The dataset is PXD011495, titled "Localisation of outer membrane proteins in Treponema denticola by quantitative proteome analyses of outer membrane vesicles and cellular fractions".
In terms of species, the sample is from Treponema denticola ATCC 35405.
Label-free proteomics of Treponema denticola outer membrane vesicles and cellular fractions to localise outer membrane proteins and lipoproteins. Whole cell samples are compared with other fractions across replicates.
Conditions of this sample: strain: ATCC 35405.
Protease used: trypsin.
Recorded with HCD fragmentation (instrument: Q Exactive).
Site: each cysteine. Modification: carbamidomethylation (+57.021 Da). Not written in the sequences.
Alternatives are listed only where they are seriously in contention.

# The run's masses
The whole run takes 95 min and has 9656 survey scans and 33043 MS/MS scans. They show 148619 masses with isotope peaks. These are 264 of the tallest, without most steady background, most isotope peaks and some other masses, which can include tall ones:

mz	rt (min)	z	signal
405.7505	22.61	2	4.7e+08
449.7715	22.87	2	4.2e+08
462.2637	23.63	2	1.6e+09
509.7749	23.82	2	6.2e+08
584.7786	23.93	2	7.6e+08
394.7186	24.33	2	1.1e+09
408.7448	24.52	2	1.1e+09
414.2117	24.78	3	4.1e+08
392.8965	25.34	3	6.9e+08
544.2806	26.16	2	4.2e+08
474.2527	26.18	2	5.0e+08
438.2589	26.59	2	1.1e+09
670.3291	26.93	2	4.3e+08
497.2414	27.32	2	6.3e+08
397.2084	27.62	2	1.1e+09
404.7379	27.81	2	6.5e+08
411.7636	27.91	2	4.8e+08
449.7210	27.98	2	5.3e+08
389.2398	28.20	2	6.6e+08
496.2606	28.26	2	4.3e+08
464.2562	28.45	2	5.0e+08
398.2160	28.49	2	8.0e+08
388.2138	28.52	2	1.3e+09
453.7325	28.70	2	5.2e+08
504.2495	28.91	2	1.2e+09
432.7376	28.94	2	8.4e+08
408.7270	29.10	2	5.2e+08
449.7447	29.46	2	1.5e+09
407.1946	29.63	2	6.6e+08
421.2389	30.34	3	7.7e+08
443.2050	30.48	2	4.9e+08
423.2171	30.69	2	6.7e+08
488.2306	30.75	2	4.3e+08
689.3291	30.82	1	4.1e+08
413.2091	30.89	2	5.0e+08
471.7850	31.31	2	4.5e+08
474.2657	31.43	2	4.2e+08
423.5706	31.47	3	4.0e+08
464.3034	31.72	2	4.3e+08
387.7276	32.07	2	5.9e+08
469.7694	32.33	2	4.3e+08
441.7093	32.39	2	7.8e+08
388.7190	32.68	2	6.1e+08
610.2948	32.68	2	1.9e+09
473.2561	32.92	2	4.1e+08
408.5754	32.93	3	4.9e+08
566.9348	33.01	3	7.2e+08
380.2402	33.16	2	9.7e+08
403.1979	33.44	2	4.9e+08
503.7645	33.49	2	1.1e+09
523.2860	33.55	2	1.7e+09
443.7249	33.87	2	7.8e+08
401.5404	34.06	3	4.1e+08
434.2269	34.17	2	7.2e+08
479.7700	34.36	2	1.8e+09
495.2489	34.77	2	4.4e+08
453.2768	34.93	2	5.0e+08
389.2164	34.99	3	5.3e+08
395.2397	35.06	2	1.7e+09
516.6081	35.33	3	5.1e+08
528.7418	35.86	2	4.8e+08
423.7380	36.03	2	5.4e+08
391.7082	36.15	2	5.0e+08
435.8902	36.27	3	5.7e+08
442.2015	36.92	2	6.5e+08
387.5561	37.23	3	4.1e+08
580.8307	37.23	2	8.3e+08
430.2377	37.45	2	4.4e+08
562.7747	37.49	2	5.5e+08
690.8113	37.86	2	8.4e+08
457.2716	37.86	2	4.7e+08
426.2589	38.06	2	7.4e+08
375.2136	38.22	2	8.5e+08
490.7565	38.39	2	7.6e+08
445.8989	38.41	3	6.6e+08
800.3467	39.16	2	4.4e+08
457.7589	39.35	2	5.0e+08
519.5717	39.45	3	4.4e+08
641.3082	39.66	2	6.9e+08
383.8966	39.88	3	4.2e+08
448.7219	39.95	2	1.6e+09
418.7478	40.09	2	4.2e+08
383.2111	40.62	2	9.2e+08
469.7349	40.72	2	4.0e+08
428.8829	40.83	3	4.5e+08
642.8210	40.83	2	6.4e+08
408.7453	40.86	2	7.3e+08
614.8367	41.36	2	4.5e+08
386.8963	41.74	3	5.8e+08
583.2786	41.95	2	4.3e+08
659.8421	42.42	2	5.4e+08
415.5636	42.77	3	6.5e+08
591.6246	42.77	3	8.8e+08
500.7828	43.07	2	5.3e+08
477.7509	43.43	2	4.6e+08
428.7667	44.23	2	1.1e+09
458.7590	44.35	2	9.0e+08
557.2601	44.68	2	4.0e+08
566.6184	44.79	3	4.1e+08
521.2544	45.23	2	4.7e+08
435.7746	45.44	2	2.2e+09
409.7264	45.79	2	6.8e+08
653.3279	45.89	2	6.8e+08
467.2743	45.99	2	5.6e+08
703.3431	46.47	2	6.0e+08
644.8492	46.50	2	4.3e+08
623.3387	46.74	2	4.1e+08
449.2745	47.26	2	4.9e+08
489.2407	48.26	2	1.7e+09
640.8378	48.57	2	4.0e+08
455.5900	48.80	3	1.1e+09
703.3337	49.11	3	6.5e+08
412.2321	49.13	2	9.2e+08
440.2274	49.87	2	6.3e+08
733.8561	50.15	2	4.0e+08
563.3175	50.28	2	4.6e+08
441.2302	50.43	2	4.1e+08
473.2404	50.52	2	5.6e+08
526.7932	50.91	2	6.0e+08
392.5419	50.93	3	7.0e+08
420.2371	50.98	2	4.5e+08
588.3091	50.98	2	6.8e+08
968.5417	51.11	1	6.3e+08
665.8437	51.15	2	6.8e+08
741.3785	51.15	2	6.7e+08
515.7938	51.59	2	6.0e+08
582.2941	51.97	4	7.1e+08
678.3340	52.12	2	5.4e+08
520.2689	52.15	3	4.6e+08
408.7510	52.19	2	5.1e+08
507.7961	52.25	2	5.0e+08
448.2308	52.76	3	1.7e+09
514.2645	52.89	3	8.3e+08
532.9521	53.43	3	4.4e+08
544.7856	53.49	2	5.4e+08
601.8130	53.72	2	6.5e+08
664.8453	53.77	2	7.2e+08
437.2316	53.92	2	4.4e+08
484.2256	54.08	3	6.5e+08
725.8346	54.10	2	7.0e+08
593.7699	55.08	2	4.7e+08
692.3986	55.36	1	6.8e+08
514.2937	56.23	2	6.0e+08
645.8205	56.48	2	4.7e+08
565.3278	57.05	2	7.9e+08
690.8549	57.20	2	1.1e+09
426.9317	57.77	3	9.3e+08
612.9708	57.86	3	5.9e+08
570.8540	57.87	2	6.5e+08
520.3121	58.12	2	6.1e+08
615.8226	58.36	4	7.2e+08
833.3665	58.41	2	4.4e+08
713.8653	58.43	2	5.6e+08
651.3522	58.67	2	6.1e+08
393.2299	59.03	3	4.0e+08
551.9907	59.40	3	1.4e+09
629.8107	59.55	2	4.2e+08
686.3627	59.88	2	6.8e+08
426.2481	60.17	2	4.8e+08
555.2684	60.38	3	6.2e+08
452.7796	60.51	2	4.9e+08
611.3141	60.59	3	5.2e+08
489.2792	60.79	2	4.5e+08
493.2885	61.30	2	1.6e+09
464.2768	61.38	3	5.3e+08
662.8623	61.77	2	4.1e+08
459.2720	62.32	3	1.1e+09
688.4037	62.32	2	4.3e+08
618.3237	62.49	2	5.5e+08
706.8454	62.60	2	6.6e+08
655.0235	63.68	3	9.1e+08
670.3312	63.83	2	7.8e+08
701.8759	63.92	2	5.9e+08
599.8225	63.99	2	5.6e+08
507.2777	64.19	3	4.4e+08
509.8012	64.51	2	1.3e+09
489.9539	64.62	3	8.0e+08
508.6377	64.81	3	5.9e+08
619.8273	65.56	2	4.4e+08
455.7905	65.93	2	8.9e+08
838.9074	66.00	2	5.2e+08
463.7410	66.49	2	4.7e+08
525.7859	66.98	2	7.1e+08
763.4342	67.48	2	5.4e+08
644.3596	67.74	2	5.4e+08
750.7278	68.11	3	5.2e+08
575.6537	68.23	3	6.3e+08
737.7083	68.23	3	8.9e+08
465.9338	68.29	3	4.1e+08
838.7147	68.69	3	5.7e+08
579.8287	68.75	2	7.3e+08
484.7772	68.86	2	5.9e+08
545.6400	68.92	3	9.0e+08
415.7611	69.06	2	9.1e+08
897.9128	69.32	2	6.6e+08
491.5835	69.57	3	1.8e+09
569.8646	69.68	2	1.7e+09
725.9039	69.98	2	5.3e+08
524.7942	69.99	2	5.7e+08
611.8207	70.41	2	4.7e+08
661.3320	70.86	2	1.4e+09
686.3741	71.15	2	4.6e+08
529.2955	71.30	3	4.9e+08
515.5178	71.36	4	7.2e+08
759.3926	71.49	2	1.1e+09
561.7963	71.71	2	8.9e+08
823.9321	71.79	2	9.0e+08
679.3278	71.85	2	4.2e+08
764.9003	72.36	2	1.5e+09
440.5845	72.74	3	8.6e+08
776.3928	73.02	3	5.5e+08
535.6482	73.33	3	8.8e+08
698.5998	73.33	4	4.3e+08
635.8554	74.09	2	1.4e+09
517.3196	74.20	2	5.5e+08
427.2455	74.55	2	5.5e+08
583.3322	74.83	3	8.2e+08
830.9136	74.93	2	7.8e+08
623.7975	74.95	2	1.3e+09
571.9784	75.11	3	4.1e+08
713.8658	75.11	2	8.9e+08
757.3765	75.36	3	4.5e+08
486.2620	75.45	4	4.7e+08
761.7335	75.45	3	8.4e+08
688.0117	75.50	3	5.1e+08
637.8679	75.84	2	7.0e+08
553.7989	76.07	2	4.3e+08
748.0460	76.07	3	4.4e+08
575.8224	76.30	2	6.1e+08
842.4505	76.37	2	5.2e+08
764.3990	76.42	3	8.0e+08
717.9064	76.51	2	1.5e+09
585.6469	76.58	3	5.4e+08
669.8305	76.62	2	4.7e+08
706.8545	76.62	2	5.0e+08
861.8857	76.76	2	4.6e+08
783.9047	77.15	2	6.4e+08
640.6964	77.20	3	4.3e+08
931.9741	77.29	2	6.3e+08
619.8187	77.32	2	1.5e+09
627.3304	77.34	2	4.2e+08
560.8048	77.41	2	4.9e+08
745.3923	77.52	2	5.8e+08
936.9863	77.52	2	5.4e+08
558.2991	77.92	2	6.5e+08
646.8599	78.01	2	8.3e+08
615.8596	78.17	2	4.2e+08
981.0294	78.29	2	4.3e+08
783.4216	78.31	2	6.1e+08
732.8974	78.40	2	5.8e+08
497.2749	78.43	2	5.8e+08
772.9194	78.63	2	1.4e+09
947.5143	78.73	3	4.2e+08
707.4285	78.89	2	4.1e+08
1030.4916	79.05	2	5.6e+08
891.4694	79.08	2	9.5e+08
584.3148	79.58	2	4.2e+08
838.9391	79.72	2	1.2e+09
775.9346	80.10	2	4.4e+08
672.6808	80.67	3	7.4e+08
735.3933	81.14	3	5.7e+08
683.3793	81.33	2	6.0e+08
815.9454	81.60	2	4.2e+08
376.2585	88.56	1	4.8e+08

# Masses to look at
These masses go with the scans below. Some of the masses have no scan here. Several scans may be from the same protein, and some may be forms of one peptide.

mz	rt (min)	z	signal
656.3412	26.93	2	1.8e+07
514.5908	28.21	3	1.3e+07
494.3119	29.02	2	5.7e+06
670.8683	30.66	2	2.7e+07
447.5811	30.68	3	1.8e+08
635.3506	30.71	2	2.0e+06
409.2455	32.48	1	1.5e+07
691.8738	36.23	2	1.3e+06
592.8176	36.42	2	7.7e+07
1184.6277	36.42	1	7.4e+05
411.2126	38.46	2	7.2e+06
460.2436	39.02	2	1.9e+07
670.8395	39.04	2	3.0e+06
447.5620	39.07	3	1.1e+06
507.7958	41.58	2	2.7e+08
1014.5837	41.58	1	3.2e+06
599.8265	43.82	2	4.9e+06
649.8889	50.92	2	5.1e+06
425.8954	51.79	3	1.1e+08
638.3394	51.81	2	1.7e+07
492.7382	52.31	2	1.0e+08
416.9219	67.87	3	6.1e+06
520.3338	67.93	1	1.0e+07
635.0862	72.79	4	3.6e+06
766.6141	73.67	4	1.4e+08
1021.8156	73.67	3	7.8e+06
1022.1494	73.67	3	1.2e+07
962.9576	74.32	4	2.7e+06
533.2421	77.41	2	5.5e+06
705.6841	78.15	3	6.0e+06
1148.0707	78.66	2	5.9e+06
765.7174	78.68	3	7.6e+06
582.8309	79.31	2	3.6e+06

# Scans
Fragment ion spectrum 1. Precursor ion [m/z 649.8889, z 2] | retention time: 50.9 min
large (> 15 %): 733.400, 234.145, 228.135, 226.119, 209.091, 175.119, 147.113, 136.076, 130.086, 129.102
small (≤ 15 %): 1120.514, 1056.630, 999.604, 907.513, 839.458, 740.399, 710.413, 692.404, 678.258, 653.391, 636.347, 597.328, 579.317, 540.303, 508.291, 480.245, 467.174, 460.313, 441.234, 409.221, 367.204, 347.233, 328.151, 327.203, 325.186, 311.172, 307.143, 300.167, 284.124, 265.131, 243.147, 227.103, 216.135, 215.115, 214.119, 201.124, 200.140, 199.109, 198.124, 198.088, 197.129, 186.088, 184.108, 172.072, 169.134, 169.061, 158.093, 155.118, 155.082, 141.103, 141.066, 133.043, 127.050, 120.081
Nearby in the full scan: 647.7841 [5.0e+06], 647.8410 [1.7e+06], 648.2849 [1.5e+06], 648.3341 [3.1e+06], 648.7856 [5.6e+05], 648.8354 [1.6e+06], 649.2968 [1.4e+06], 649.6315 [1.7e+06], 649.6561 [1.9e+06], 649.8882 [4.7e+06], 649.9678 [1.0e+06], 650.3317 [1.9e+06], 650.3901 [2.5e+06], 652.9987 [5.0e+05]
Best match: NKGPETLVLISK
Confidence in the match: 99%
Source protein: Threonine synthase, putative (TDE_2676, Q73J99)
Marked peaks: 129.102 y1-H2O; 130.086 y1-NH3; 147.113 y1; 216.135 y2-H2O; 226.119 b2-NH3; 234.145 y2; 243.147 b2; 284.124 int. GPE; 300.167 b3; 328.151 int. PET; 347.233 y3; 441.234 int. PETL; 460.313 y4; 540.303 int. PETLV; 653.391 int. PETLVL; 740.399 b7; 839.458 b8; 999.604 y9; 1056.630 y10

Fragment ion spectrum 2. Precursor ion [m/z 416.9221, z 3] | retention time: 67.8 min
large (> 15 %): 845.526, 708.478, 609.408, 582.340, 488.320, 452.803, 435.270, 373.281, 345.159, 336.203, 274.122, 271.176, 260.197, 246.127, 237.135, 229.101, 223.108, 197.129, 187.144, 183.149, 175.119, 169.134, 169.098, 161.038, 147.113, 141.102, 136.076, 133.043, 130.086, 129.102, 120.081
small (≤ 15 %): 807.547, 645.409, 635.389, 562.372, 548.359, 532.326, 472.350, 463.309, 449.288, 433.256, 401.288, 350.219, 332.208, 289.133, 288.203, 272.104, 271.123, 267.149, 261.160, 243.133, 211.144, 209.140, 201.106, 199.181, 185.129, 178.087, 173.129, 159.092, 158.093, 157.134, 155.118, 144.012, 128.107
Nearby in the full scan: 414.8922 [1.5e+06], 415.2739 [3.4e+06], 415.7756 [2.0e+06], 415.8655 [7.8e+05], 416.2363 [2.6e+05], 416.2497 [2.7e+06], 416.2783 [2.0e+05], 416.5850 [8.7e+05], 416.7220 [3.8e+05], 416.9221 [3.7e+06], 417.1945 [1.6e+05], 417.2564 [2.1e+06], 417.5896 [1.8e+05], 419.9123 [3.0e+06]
Best match: CLAPVVHVLLK
Confidence in the match: 99%
Source protein: Glyceraldehyde-3-phosphate dehydrogenase (gap, Q73MM0)
Marked peaks: 129.102 y1-H2O; 130.086 y1-NH3; 133.043 a1; 147.113 y1; 187.144 y3++; 246.127 a2; 260.197 y2; 274.122 b2; 336.203 int. VVH; 345.159 b3; 350.219 int. HVL; 373.281 y3; 433.256 int. PVVH; 435.270 int. VVHV; 449.288 int. VHVL; 452.803 y8++; 472.350 y4; 488.320 y9++; 532.326 int. PVVHV; 609.408 y5; 645.409 int. PVVHVL; 708.478 y6; 807.547 y7

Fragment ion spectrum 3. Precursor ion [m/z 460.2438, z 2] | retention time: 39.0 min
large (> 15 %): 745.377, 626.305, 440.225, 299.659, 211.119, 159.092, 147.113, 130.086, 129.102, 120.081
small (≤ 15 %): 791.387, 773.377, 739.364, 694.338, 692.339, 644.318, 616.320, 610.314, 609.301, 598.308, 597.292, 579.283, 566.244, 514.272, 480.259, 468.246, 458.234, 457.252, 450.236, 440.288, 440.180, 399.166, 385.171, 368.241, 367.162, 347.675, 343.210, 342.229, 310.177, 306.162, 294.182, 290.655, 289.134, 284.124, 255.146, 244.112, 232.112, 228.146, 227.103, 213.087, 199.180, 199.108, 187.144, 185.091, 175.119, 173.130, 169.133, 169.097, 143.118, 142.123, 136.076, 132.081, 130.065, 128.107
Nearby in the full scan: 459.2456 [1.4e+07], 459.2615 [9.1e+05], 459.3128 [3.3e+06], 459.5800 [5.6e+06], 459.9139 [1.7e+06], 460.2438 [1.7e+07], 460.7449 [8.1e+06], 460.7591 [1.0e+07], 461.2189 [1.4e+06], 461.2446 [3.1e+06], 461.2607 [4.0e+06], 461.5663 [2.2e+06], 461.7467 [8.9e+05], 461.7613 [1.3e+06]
Best match: ARPDWFK
Confidence in the match: 90%
Source protein: Cobalamin biosynthesis protein CbiM, putative (TDE_2131, Q73KT6)
Marked peaks: 120.081 imm F; 129.102 y1-H2O; 130.086 y1-NH3; 147.113 y1; 159.092 imm W; 185.091 int. PD-CO; 211.119 b2-NH3; 213.087 int. PD; 228.146 b2; 294.182 y2; 399.166 int. PDW; 440.225 b4; 480.259 y3; 598.308 a5; 626.305 b5; 692.339 y5; 745.377 a6; 773.377 b6

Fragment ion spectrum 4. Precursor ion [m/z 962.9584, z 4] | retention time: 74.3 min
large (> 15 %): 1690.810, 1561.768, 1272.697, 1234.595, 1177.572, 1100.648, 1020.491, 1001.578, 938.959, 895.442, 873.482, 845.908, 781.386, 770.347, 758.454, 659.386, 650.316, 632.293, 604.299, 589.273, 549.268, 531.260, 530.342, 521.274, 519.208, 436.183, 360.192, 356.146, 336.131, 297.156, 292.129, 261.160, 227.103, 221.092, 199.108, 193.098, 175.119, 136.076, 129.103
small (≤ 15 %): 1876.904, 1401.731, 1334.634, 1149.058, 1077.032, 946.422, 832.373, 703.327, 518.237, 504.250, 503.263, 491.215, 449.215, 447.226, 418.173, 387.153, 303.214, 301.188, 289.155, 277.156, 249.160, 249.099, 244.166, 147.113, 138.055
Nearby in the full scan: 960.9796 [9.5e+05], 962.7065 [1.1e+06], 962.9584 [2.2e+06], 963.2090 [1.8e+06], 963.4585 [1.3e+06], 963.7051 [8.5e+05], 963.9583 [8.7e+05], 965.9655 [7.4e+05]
Best match: GYASGIPEEYLAENGGSIYSVECEGDVKDVENLKR with an M+1 precursor
Confidence in the match: 99%
Source protein: Threonine synthase, putative (TDE_2676, Q73J99)
Marked peaks: 136.076 imm Y; 175.119 y1; 193.098 a2; 199.108 int. PE-CO; 221.092 b2; 227.103 int. PE; 249.160 int. YL-CO; 277.156 int. YL; 292.129 b3; 303.214 y2; 356.146 int. PEE; 418.173 b5-H2O; 436.183 b5; 519.208 int. PEEY; 521.274 a6; 530.342 y4; 531.260 b6-H2O; 549.268 b6; 632.293 int. PEEYL; 659.386 y5; 703.327 int. PEEYLA; 758.454 y6; 781.386 y13++; 845.908 y14++; 873.482 y7; 895.442 y15++; 938.959 y16++; 1001.578 y8; 1020.491 y17++; 1077.032 y18++; 1100.648 y9; 1149.058 y20++; 1177.572 y21++; 1234.595 y22++; 1272.697 y11; 1334.634 y24++; 1401.731 y12; 1561.768 y13; 1690.810 y14; 1876.904 y16

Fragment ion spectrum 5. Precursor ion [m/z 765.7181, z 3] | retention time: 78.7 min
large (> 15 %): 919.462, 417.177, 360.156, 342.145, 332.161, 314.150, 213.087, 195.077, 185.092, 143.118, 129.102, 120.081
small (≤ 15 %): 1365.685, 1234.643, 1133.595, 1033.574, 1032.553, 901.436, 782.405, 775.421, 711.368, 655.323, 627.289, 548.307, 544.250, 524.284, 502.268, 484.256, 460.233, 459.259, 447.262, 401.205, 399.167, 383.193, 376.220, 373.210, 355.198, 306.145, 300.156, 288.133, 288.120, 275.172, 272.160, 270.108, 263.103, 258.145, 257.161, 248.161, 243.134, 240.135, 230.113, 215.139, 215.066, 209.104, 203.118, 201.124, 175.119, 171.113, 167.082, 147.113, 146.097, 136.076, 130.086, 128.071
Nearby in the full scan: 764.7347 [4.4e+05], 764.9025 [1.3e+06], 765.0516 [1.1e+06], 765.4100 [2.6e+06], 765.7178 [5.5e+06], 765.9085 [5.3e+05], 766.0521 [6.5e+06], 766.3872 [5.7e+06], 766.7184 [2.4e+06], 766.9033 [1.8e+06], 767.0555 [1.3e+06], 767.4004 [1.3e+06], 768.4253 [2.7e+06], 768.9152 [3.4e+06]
Best match: [Delta:H(2)C(2)]-EGFGIETGLMTTIHAYTATQK
Confidence in the match: 85%
Source protein: Glyceraldehyde-3-phosphate dehydrogenase (gap, Q73MM0)
Marked peaks: 120.081 imm F; 128.071 a1; 129.102 y1-H2O; 130.086 y1-NH3; 136.076 imm Y; 143.118 int. GI-CO; 147.113 y1; 171.113 int. GI; 185.092 a2; 195.077 b2-H2O; 209.104 int. HA; 213.087 b2; 215.139 int. TI; 230.113 int. TQ; 243.134 int. IE; 257.161 y2-H2O; 258.145 y2-NH3; 270.108 int. ETG-H2O; 272.160 int. TGL; 275.172 y2; 288.120 int. ETG; 300.156 int. GIE; 332.161 a3; 342.145 b3-H2O; 360.156 b3; 376.220 y3; 383.193 y7-NH3++; 399.167 b4-H2O; 401.205 int. GIET; 417.177 b4; 447.262 y4; 460.233 y8++; 548.307 y5; 711.368 y6; 782.405 y7; 919.462 y8; 1032.553 y9; 1133.595 y10; 1234.643 y11; 1365.685 y12

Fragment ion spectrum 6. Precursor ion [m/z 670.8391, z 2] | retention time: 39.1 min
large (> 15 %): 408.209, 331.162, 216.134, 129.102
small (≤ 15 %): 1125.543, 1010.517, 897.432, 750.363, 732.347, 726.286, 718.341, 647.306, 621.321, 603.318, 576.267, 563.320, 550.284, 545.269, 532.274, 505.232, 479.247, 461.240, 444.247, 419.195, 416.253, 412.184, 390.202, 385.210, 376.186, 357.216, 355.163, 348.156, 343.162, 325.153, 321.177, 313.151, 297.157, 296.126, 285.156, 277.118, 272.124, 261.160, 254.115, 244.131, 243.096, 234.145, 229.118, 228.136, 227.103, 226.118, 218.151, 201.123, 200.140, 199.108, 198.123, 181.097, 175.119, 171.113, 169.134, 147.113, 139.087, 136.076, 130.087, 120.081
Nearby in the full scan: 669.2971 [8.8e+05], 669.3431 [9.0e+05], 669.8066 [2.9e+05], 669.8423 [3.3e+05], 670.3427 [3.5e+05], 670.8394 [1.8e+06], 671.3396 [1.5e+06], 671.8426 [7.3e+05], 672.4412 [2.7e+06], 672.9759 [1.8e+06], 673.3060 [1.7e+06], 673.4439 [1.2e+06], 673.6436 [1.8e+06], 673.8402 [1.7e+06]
Best match: SKDLFEAAASSSK
Confidence in the match: 99%
Source protein: Replication-associated recombination protein A (TDE_0016, Q73RR9)
Marked peaks: 120.081 imm F; 129.102 y1-H2O; 130.087 y1-NH3; 147.113 y1; 198.123 b2-H2O; 199.108 b2-NH3; 201.123 int. DL-CO; 216.134 b2; 229.118 int. DL; 234.145 y2; 244.131 int. KD; 254.115 int. EAA-H2O; 261.160 int. LF; 272.124 int. EAA; 277.118 int. FE; 313.151 b3-H2O; 321.177 y3; 331.162 b3; 343.162 int. EAAA; 348.156 int. FEA; 357.216 int. KDL; 376.186 int. DLF; 390.202 y4-H2O; 408.209 y4; 416.253 a4; 419.195 int. FEAA; 444.247 b4; 461.240 y5-H2O; 479.247 y5; 505.232 int. DLFE; 532.274 y6-H2O; 545.269 b11-H2O++; 550.284 y6; 621.321 y7; 732.347 y8-H2O; 750.363 y8; 897.432 y9; 1010.517 y10; 1125.543 y11

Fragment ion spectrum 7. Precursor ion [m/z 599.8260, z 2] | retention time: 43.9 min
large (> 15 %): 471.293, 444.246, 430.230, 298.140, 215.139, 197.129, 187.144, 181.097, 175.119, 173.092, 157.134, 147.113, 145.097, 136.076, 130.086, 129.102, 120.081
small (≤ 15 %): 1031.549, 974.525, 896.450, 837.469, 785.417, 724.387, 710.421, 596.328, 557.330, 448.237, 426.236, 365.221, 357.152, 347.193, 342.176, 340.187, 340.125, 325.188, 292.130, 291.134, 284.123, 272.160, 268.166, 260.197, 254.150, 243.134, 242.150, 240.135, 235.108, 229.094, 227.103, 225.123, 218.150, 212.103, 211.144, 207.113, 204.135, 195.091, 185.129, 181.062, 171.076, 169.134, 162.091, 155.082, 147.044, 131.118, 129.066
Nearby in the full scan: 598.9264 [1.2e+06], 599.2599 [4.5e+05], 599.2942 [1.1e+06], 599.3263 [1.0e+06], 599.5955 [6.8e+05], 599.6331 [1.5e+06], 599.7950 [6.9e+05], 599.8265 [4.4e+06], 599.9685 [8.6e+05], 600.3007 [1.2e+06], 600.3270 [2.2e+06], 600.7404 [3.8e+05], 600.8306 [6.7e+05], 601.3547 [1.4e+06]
Best match: ATLQNNLPGE[Methyl]K
Confidence in the match: 90%
Source protein: Glyceraldehyde-3-phosphate dehydrogenase (gap, Q73MM0)
Marked peaks: 129.102 y1-H2O; 130.086 y1-NH3; 145.097 a2; 147.113 y1; 155.082 b2-H2O; 173.092 b2; 268.166 b3-H2O; 272.160 y2-H2O; 298.140 int. PGE[Methyl]; 325.188 int. NLP; 342.176 int. NNL; 347.193 y3; 357.152 int. QNN; 426.236 y4-H2O; 444.246 y4; 448.237 y8-H2O++; 557.330 y5; 785.417 y7; 896.450 y8-NH3

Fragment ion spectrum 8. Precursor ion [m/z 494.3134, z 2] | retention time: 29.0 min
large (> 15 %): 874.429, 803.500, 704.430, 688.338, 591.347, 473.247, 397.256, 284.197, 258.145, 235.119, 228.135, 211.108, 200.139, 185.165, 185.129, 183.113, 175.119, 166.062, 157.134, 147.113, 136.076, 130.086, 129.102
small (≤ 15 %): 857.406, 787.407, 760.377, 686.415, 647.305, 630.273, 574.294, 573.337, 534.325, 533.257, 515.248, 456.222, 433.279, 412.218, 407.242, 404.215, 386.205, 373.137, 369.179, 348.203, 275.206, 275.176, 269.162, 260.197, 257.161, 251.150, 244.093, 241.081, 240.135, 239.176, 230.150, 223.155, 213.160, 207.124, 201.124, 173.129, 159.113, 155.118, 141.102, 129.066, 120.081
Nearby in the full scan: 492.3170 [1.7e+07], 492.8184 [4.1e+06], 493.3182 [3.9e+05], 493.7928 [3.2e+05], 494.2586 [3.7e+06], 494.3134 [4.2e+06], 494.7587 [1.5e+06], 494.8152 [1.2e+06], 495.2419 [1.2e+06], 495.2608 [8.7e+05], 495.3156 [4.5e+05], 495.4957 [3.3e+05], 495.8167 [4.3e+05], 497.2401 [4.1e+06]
Best match: AIVLGTGTKK
Confidence in the match: 99%
Source protein: Threonine synthase, putative (TDE_2676, Q73J99)
Marked peaks: 129.102 y1-H2O; 130.086 y1-NH3; 147.113 y1; 157.134 a2; 185.129 b2; 275.206 y2; 284.197 b3; 433.279 y4; 534.325 y5; 573.337 y6-H2O; 591.347 y6; 686.415 y7-H2O; 704.430 y7; 803.500 y8

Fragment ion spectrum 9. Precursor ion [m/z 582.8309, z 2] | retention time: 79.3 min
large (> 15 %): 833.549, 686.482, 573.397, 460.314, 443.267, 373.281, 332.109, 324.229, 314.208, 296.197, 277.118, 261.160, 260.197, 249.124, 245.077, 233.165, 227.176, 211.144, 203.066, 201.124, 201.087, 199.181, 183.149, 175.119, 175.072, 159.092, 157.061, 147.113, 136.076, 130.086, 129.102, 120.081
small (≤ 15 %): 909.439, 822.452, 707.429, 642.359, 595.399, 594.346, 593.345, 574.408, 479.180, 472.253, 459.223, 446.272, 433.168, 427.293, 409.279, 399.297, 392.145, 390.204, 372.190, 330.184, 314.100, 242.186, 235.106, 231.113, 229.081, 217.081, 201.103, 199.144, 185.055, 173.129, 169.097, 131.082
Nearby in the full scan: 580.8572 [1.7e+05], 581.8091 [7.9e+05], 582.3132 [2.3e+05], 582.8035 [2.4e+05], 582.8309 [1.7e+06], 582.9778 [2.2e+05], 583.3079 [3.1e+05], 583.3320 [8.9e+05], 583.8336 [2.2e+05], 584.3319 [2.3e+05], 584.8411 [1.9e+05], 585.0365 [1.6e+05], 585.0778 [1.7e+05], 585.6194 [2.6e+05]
Best match: SDEFILSLLK
Confidence in the match: 99%
Source protein: ABC transporter, ATP-binding protein (TDE_0952, Q73P47)
Marked peaks: 120.081 imm F; 129.102 y1-H2O; 130.086 y1-NH3; 147.113 y1; 173.129 int. LS-CO; 175.072 a2; 185.055 b2-H2O; 199.181 int. IL-CO; 201.124 int. LS; 203.066 b2; 217.081 int. DE-CO; 227.176 int. IL; 233.165 int. FI-CO; 242.186 y2-H2O; 245.077 int. DE; 249.124 int. EF-CO; 260.197 y2; 261.160 int. FI; 277.118 int. EF; 296.197 int. ILS-H2O; 314.100 b3-H2O; 314.208 int. ILS; 332.109 b3; 372.190 int. EFI-H2O; 373.281 y3; 390.204 int. EFI; 392.145 int. DEF; 427.293 int. ILSL; 460.314 y4; 479.180 b4; 573.397 y5; 686.482 y6; 833.549 y7

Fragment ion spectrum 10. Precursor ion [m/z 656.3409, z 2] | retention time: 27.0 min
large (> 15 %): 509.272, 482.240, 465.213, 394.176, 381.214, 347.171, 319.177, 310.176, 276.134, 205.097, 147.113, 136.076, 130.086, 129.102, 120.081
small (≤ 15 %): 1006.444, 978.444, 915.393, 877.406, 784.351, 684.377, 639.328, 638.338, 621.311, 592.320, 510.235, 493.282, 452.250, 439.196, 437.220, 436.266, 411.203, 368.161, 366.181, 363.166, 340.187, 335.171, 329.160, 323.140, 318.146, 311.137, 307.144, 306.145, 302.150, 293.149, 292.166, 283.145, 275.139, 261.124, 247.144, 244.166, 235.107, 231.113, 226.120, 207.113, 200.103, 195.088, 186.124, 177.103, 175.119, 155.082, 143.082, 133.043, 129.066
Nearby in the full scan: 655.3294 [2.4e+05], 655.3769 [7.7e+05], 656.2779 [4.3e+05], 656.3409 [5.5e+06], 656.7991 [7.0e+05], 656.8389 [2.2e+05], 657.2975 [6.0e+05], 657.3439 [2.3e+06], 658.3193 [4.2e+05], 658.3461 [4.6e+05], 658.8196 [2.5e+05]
Best match: no confident match

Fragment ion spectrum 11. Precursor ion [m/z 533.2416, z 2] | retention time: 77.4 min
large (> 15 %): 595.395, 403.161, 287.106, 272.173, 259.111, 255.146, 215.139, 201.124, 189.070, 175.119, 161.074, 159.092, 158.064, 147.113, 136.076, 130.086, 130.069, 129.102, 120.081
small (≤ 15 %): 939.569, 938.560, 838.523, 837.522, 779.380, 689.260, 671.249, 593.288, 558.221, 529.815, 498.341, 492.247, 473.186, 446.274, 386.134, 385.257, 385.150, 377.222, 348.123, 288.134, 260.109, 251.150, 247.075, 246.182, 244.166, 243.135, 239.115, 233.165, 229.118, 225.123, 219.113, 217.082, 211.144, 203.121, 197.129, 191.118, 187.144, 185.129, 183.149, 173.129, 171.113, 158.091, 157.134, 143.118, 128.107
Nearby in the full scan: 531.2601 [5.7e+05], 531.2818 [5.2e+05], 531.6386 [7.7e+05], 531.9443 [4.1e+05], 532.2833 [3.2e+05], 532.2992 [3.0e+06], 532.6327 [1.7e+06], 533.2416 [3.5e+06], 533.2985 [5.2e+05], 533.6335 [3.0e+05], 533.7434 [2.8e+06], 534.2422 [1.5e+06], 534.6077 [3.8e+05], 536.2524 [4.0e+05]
Best match: no confident match

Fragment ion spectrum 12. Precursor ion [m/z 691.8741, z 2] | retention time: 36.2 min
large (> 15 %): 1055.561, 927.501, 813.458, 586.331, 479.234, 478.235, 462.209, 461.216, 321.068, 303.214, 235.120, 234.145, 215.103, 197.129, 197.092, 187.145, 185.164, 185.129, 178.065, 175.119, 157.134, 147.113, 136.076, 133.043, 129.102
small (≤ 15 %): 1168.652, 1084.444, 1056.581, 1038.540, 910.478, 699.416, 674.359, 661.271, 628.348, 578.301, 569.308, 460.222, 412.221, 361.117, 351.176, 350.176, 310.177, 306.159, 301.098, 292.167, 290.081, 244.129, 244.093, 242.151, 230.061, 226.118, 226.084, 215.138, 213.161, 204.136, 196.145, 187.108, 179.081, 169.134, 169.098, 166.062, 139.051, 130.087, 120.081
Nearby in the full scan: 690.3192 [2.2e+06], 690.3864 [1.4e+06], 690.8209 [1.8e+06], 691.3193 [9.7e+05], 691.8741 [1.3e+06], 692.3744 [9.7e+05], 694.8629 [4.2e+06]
Best match: [Acetyl]-ATLQNNLPGEKR
Confidence in the match: 85%
Source protein: Glyceraldehyde-3-phosphate dehydrogenase (gap, Q73MM0)
Marked peaks: 175.119 y1; 187.108 a2; 197.092 b2-H2O; 215.103 b2; 303.214 y2; 310.177 b3-H2O; 412.221 int. PGEK; 569.308 y5-NH3; 586.331 y5; 699.416 y6; 813.458 y7; 910.478 y8-NH3; 927.501 y8; 1038.540 y9-NH3; 1055.561 y9; 1168.652 y10

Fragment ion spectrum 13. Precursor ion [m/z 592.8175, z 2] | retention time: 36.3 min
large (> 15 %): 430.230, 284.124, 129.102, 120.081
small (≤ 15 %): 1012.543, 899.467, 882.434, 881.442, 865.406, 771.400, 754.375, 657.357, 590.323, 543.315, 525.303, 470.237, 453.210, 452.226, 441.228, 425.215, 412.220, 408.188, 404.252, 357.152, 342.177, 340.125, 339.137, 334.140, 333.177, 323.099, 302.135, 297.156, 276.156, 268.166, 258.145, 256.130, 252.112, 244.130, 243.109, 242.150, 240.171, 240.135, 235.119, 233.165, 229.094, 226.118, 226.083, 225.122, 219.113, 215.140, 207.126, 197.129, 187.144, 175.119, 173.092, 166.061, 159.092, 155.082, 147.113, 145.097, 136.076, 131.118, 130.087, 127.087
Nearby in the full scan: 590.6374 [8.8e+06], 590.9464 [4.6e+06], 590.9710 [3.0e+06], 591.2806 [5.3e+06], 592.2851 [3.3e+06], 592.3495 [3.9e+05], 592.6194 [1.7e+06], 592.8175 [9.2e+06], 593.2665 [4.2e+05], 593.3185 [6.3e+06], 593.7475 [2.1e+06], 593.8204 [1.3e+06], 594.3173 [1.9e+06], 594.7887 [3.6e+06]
Relative to scan 7, this peptide measures about 14.02 Da lighter. The peaks in common include scan 7's b2 and y1. Shifted by that mass: that scan's y3 to 333.177, y4 to 430.230, y5 to 543.315, y7 to 771.400.
Best match: ATLQNNLPGEK
Confidence in the match: 99%
Source protein: Glyceraldehyde-3-phosphate dehydrogenase (gap, Q73MM0)
Marked peaks: 129.102 y1-H2O; 130.087 y1-NH3; 145.097 a2; 147.113 y1; 155.082 b2-H2O; 173.092 b2; 187.144 int. TL-CO; 197.129 int. TL-H2O; 215.140 int. TL; 229.094 int. NN; 242.150 int. LQ; 243.109 int. QN; 258.145 y2-H2O; 268.166 b3-H2O; 276.156 y2; 284.124 int. PGE; 333.177 y3; 342.177 int. NNL; 357.152 int. QNN; 412.220 y4-H2O; 430.230 y4; 441.228 y8-H2O++; 470.237 int. LQNN; 525.303 y5-H2O; 543.315 y5; 657.357 y6; 754.375 y7-NH3; 771.400 y7; 881.442 y8-H2O; 882.434 y8-NH3; 899.467 y8; 1012.543 y9

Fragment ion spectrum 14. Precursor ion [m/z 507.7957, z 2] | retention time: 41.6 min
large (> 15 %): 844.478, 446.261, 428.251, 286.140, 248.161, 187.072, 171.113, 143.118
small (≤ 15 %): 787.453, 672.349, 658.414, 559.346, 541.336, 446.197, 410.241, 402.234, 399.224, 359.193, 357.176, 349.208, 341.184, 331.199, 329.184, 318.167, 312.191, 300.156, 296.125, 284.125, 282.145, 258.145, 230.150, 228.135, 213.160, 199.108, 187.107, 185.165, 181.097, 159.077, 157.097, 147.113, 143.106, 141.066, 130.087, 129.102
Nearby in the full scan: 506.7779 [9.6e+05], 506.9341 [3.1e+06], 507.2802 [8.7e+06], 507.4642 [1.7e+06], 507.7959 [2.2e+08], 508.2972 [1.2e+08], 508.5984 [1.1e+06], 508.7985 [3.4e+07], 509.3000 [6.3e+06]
Best match: AVGEVLPTTK
Confidence in the match: 99%
Source protein: Glyceraldehyde-3-phosphate dehydrogenase (gap, Q73MM0)
Marked peaks: 129.102 y1-H2O; 130.087 y1-NH3; 143.118 a2; 147.113 y1; 157.097 int. VG; 159.077 int. GE-CO; 171.113 b2; 181.097 int. PT-H2O; 185.165 int. VL-CO; 187.072 int. GE; 199.108 int. PT; 213.160 int. VL; 228.135 b3; 230.150 y2-H2O; 248.161 y2; 282.145 int. PTT-H2O; 286.140 int. VGE; 300.156 int. PTT; 312.191 int. LPT; 329.184 a4; 331.199 y3-H2O; 349.208 y3; 357.176 b4; 399.224 int. GEVL; 428.251 y4-H2O; 446.261 y4; 541.336 y5-H2O; 559.346 y5; 658.414 y6; 787.453 y7; 844.478 y8

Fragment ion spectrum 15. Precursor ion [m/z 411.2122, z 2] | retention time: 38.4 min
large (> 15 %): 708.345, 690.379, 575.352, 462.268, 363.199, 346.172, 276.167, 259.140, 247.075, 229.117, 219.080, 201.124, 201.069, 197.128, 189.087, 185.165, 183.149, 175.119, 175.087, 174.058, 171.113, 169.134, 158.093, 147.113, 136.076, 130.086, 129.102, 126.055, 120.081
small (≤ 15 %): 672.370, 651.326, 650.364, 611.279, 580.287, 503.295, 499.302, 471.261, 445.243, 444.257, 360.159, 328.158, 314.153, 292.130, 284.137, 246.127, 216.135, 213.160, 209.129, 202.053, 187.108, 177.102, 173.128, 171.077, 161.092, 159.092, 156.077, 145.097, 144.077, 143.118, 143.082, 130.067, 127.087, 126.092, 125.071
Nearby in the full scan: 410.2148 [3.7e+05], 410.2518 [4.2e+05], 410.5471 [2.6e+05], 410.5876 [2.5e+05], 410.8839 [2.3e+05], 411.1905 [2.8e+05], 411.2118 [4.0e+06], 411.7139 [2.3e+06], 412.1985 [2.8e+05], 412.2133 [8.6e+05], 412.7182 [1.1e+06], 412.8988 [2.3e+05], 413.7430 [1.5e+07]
Best match: MDLVSTR
Confidence in the match: 99%
Source protein: Threonine synthase, putative (TDE_2676, Q73J99)
Marked peaks: 158.093 y1-NH3; 161.092 int. ST-CO; 171.077 int. ST-H2O; 175.119 y1; 185.165 int. LV-CO; 187.108 int. VS; 189.087 int. ST; 201.124 int. DL-CO; 213.160 int. LV; 219.080 a2; 229.117 int. DL; 247.075 b2; 259.140 y2-NH3; 276.167 y2; 346.172 y3-NH3; 360.159 b3; 363.199 y3; 444.257 y4-H2O; 445.243 y4-NH3; 462.268 y4; 575.352 y5; 672.370 y6-H2O; 690.379 y6

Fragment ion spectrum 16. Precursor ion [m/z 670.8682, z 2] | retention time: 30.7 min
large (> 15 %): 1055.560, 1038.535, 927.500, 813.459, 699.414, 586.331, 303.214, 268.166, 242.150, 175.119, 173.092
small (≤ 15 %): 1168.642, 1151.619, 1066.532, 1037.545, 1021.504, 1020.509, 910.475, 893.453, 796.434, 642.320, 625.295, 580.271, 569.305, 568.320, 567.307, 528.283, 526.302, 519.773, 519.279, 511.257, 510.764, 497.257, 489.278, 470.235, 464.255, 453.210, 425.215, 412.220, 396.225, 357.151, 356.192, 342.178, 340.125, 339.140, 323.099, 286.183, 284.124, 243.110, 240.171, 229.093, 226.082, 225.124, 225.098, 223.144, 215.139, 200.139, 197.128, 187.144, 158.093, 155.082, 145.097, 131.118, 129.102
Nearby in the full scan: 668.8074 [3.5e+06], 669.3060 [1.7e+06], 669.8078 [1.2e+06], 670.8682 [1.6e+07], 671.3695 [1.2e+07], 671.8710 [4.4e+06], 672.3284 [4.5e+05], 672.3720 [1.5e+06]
Against scan 12, this peptide measures about 42.01 Da lighter. The peaks in common include scan 12's y1, y2, y5, y6, y7, y8, y9 and y10. Shifted by that mass: that scan's b2 to 173.092.
Best match: ATLQNNLPGEKR
Confidence in the match: 99%
Source protein: Glyceraldehyde-3-phosphate dehydrogenase (gap, Q73MM0)
Marked peaks: 145.097 a2; 155.082 b2-H2O; 158.093 y1-NH3; 173.092 b2; 175.119 y1; 187.144 int. TL-CO; 197.128 int. TL-H2O; 215.139 int. TL; 229.093 int. NN; 242.150 int. LQ; 243.110 int. QN; 268.166 b3-H2O; 284.124 int. PGE; 303.214 y2; 342.178 int. NNL; 356.192 int. LQN; 357.151 int. QNN; 396.225 b4-H2O; 412.220 int. PGEK; 464.255 y8++; 470.235 int. LQNN; 489.278 y4; 511.257 b5-NH3; 519.279 y9-H2O++; 519.773 y9-NH3++; 528.283 b5; 568.320 y5-H2O; 569.305 y5-NH3; 586.331 y5; 625.295 b6-NH3; 642.320 b6; 699.414 y6; 796.434 y7-NH3; 813.459 y7; 910.475 y8-NH3; 927.500 y8; 1020.509 b10-H2O; 1021.504 b10-NH3; 1037.545 y9-H2O; 1055.560 y9; 1151.619 y10-NH3; 1168.642 y10

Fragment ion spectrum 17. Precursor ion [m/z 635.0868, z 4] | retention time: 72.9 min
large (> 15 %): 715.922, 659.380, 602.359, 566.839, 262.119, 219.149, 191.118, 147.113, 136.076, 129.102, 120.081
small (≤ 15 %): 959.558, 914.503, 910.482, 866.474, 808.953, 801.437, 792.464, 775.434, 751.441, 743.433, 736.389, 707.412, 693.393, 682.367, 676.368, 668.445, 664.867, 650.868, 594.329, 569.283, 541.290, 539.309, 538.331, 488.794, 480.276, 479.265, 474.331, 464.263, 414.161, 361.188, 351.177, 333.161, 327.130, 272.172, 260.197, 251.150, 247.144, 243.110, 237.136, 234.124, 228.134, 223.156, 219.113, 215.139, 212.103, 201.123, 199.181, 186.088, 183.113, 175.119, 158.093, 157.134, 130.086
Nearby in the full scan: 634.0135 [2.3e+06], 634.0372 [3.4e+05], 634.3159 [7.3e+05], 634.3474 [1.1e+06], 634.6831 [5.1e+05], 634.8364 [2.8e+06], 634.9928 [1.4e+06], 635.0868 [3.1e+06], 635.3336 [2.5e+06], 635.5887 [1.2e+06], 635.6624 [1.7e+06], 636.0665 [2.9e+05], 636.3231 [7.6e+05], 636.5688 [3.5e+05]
Best match: VFNFNSPNDALNAGVAIVHQRPR with an M+1 precursor
Confidence in the match: 98%
Source protein: ABC transporter, ATP-binding protein (TDE_0952, Q73P47)
Marked peaks: 120.081 imm F; 158.093 y1-NH3; 175.119 y1; 186.088 int. NA; 212.103 int. PN; 219.149 a2; 228.134 int. LN; 234.124 int. FN-CO; 237.136 int. VH; 243.110 int. NAG; 247.144 b2; 262.119 int. FN; 272.172 y2; 327.130 int. PND; 361.188 b3; 414.161 int. SPND; 480.276 y8-NH3++; 488.794 y8++; 538.331 y9++; 539.309 y4-NH3; 566.839 y10++; 602.359 y11++; 650.868 y12-NH3++; 659.380 y12++; 676.368 y5-NH3; 693.393 y5; 707.412 y13-NH3++; 715.922 y13++; 751.441 y14++; 775.434 y6-NH3; 792.464 y6; 808.953 y15++; 914.503 y17++; 959.558 y8-NH3

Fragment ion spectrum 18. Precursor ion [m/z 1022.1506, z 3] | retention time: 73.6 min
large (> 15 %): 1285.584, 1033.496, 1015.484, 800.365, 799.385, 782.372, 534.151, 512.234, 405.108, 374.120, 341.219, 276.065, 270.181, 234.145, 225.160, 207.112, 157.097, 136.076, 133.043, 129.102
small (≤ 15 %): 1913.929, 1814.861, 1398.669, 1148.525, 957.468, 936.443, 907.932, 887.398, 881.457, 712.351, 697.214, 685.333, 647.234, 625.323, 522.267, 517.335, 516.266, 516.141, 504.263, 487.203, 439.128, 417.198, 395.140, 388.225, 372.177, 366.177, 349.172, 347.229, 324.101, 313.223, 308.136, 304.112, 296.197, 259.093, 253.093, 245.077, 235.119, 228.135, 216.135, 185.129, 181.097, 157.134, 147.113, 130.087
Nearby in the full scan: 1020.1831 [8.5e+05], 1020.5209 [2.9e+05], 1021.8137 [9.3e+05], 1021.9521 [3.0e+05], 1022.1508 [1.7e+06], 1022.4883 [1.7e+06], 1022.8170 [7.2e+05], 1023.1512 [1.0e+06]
Best match: GVLAYCDEEIVSTDIIHDPHSSIYDSK with an M+1 precursor
Confidence in the match: 99%
Source protein: Glyceraldehyde-3-phosphate dehydrogenase (gap, Q73MM0)
Marked peaks: 129.102 a2; 130.087 y1-NH3; 133.043 imm C(cam); 136.076 imm Y; 147.113 y1; 157.097 b2; 157.134 int. LA-CO; 185.129 int. LA; 216.135 y2-H2O; 234.145 y2; 235.119 int. PH; 245.077 int. DE; 253.093 int. HD; 259.093 int. EE; 270.181 b3; 276.065 int. CD; 304.112 int. STD; 313.223 a4; 324.101 int. YC; 341.219 b4; 349.172 y3; 366.177 int. IHD; 372.177 int. EEI; 374.120 int. DEE; 395.140 int. AYC; 405.108 int. CDE; 417.198 int. STDI; 439.128 int. YCD; 487.203 int. DEEI; 512.234 y4; 522.267 int. PHSSI; 534.151 int. CDEE; 625.323 y5; 685.333 int. PHSSIY; 712.351 y6; 799.385 y7; 907.932 y16++; 936.443 y8; 957.468 y17++; 1015.484 y9-H2O; 1033.496 y9; 1148.525 y10; 1285.584 y11; 1398.669 y12; 1814.861 y16; 1913.929 y17

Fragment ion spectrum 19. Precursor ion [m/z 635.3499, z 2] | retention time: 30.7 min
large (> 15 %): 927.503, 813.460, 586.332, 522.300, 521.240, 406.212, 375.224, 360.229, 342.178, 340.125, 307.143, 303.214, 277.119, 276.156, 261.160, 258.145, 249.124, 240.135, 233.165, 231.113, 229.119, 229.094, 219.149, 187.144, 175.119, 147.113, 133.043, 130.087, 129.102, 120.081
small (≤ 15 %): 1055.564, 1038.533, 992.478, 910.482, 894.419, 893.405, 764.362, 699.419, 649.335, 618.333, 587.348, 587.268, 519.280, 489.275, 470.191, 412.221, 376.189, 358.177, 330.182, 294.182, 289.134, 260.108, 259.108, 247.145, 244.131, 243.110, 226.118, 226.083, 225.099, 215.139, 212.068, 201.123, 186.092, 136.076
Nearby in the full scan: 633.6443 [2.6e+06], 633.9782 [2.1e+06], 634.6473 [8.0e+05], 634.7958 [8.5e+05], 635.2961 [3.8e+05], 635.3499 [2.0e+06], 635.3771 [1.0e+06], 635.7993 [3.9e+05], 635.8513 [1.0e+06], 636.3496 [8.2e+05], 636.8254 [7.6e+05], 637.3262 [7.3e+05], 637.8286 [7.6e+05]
Against scan 16, this peptide measures about 71.04 Da lighter. The peaks in common include that scan's y1, y2, y4, y5, y6, y7, y8 and y9.
Best match: TLQNNLPGEKR
Confidence in the match: 99%
Source protein: Glyceraldehyde-3-phosphate dehydrogenase (gap, Q73MM0)
Marked peaks: 175.119 y1; 187.144 a2; 215.139 b2; 303.214 y2; 489.275 y4; 519.280 y9-H2O++; 586.332 y5; 699.419 y6; 813.460 y7; 910.482 y8-NH3; 927.503 y8; 1038.533 y9-NH3; 1055.564 y9

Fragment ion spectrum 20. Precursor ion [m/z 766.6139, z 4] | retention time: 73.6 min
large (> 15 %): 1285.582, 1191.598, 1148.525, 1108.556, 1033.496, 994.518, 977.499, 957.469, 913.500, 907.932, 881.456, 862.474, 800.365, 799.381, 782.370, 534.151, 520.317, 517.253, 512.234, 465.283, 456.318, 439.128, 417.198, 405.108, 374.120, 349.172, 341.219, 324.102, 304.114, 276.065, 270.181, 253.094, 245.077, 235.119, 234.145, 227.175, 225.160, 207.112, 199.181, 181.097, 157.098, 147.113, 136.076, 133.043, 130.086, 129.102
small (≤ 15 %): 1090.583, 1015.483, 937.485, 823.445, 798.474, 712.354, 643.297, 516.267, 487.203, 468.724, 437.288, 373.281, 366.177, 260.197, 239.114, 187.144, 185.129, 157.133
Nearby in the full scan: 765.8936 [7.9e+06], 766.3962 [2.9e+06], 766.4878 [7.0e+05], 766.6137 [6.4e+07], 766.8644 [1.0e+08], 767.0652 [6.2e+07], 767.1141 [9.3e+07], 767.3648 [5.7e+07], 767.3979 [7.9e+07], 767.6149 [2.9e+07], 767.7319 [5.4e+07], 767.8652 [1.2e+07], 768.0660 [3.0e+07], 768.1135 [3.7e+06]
Best match: GVLAYCDEEIVSTDIIHDPHSSIYDSK
Confidence in the match: 99%
Source protein: Glyceraldehyde-3-phosphate dehydrogenase (gap, Q73MM0)
Marked peaks: 129.102 a2; 130.086 y1-NH3; 133.043 imm C(cam); 136.076 imm Y; 147.113 y1; 157.098 b2; 157.133 int. LA-CO; 185.129 int. LA; 199.181 int. II-CO; 227.175 int. II; 234.145 y2; 235.119 int. PH; 245.077 int. DE; 253.094 int. HD; 270.181 b3; 276.065 int. CD; 304.114 int. STD; 324.102 int. YC; 341.219 b4; 349.172 y3; 366.177 int. IHD; 374.120 int. DEE; 405.108 int. CDE; 417.198 int. STDI; 439.128 int. YCD; 468.724 y8++; 487.203 int. DEEI; 512.234 y4; 517.253 y9++; 534.151 int. CDEE; 643.297 y11++; 712.354 y6; 799.381 y7; 907.932 y16++; 957.469 y17++; 1015.483 y9-H2O; 1033.496 y9; 1148.525 y10; 1285.582 y11

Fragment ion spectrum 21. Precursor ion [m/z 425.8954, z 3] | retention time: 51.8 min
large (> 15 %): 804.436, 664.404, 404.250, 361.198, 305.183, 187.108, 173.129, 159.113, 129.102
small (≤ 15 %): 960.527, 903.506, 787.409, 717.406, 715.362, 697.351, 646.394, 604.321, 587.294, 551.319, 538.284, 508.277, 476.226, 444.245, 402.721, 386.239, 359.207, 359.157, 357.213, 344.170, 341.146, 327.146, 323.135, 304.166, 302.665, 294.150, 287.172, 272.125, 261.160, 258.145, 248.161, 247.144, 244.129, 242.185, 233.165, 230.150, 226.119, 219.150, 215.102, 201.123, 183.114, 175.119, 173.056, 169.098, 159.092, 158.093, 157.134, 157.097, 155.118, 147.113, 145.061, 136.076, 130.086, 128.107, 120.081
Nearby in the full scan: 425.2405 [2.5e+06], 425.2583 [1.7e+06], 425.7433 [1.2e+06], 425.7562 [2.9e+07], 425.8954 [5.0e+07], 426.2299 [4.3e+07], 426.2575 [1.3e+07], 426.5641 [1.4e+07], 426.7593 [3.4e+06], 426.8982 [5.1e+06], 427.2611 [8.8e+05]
Best match: TVDGVSLKDWR
Confidence in the match: 99%
Source protein: Glyceraldehyde-3-phosphate dehydrogenase (gap, Q73MM0)
Marked peaks: 129.102 int. GV-CO; 145.061 int. DG-CO; 157.097 int. GV; 158.093 y1-NH3; 159.092 imm W; 159.113 int. VS-CO; 169.098 int. VS-H2O; 173.056 int. DG; 173.129 a2; 175.119 y1; 183.114 b2-H2O; 187.108 int. VS; 201.123 b2; 215.102 int. VD; 242.185 int. LK; 244.129 int. KD; 272.125 int. VDG; 294.150 y4-NH3++; 302.665 y4++; 344.170 y2-NH3; 357.213 int. LKD; 359.157 int. DGVS; 359.207 y5++; 361.198 y2; 402.721 y6++; 444.245 int. SLKD; 476.226 y3; 538.284 y9++; 587.294 y4-NH3; 604.321 y4; 717.406 y5; 787.409 y6-NH3; 804.436 y6; 903.506 y7; 960.527 y8

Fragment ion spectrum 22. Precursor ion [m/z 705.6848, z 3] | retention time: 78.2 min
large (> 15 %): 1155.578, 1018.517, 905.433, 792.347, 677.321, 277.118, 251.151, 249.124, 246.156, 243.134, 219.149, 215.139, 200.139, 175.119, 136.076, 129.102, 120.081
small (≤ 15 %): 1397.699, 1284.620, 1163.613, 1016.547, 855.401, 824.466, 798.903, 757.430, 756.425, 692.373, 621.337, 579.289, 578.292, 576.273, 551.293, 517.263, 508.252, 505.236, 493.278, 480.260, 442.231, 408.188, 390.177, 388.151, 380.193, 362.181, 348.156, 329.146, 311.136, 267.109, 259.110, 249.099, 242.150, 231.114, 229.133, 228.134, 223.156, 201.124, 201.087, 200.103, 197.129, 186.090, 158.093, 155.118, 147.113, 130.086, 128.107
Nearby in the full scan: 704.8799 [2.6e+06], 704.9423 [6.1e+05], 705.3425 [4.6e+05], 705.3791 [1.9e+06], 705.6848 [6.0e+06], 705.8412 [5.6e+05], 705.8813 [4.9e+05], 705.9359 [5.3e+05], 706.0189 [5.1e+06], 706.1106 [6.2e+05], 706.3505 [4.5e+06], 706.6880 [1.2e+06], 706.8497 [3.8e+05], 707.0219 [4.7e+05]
Best match: IEFEAGALEHLIDTASGDAR
Confidence in the match: 99%
Source protein: Replication-associated recombination protein A (TDE_0016, Q73RR9)
Marked peaks: 120.081 imm F; 158.093 y1-NH3; 175.119 y1; 200.103 int. AGA; 201.087 int. EA; 215.139 a2; 223.156 int. HL-CO; 242.150 int. GAL; 243.134 b2; 246.156 y2; 249.099 int. EH-H2O; 249.124 int. EF-CO; 251.151 int. HL; 259.110 int. EF-H2O; 267.109 int. EH; 277.118 int. EF; 329.146 int. EAGA; 348.156 int. FEA; 362.181 int. LEH-H2O; 380.193 int. LEH; 493.278 int. LEHL; 505.236 y5; 576.273 y6; 578.292 y11++; 677.321 y7; 792.347 y8; 798.903 y16++; 905.433 y9; 1018.517 y10; 1155.578 y11; 1284.620 y12; 1397.699 y13

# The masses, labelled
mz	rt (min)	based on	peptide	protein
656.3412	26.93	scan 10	unknown	-
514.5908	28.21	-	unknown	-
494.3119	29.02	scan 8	AIVLGTGTKK	Threonine synthase, putative (Q73J99)
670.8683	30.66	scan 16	ATLQNNLPGEKR	gap
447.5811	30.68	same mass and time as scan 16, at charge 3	ATLQNNLPGEKR	gap
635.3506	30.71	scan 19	TLQNNLPGEKR	gap
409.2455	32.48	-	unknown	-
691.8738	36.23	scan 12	[Acetyl]-ATLQNNLPGEKR	gap
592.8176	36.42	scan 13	ATLQNNLPGEK	gap
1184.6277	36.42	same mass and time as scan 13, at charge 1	ATLQNNLPGEK	gap
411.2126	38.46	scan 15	MDLVSTR	Threonine synthase, putative (Q73J99)
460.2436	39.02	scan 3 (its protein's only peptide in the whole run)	ARPDWFK	Cobalamin biosynthesis protein CbiM, putative (Q73KT6) (rests on one peptide)
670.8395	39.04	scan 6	SKDLFEAAASSSK	Replication-associated recombination protein A (Q73RR9)
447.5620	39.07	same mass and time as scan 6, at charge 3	SKDLFEAAASSSK	Replication-associated recombination protein A (Q73RR9)
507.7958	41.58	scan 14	AVGEVLPTTK	gap
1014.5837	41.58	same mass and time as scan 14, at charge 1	AVGEVLPTTK	gap
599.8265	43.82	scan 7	ATLQNNLPGE[Methyl]K	gap
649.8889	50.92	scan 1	NKGPETLVLISK	Threonine synthase, putative (Q73J99)
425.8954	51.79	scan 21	TVDGVSLKDWR	gap
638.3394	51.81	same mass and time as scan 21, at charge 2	TVDGVSLKDWR	gap
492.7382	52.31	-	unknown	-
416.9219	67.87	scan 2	CLAPVVHVLLK	gap
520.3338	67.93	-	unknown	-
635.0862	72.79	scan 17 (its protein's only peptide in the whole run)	VFNFNSPNDALNAGVAIVHQRPR with an M+1 precursor	ABC transporter, ATP-binding protein (Q73P47) (rests on one peptide)
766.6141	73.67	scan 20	GVLAYCDEEIVSTDIIHDPHSSIYDSK	gap
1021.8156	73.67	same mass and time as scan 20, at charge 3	GVLAYCDEEIVSTDIIHDPHSSIYDSK	gap
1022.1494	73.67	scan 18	GVLAYCDEEIVSTDIIHDPHSSIYDSK with an M+1 precursor	gap
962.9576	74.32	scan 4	GYASGIPEEYLAENGGSIYSVECEGDVKDVENLKR with an M+1 precursor	Threonine synthase, putative (Q73J99)
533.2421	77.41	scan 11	unknown	-
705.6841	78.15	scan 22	IEFEAGALEHLIDTASGDAR	Replication-associated recombination protein A (Q73RR9)
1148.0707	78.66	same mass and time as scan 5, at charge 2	[Delta:H(2)C(2)]-EGFGIETGLMTTIHAYTATQK	gap
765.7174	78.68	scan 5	[Delta:H(2)C(2)]-EGFGIETGLMTTIHAYTATQK	gap
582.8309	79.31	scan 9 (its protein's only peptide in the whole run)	SDEFILSLLK	ABC transporter, ATP-binding protein (Q73P47) (rests on one peptide)

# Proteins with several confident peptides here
- Scans 1, 4, 8 and 15: 4 peptides of Threonine synthase, putative (TDE_2676, Q73J99). These scans cover residues 1-7, 130-139, 163-197 and 373-384 of its 437 residues.
- Scans 2, 5, 7, 12, 13, 14, 16, 18, 19, 20 and 21: 8 peptides of Glyceraldehyde-3-phosphate dehydrogenase (gap, Q73MM0). These scans cover residues 167-209, 228-237 and 284-322 of its 349 residues.
- Scans 6 and 22: 2 peptides of Replication-associated recombination protein A (TDE_0016, Q73RR9). These scans cover residues 2-14 and 194-213 of its 441 residues.
- Scans 9 and 17: 2 peptides of ABC transporter, ATP-binding protein (TDE_0952, Q73P47). These scans cover residues 78-100 and 412-421 of its 514 residues.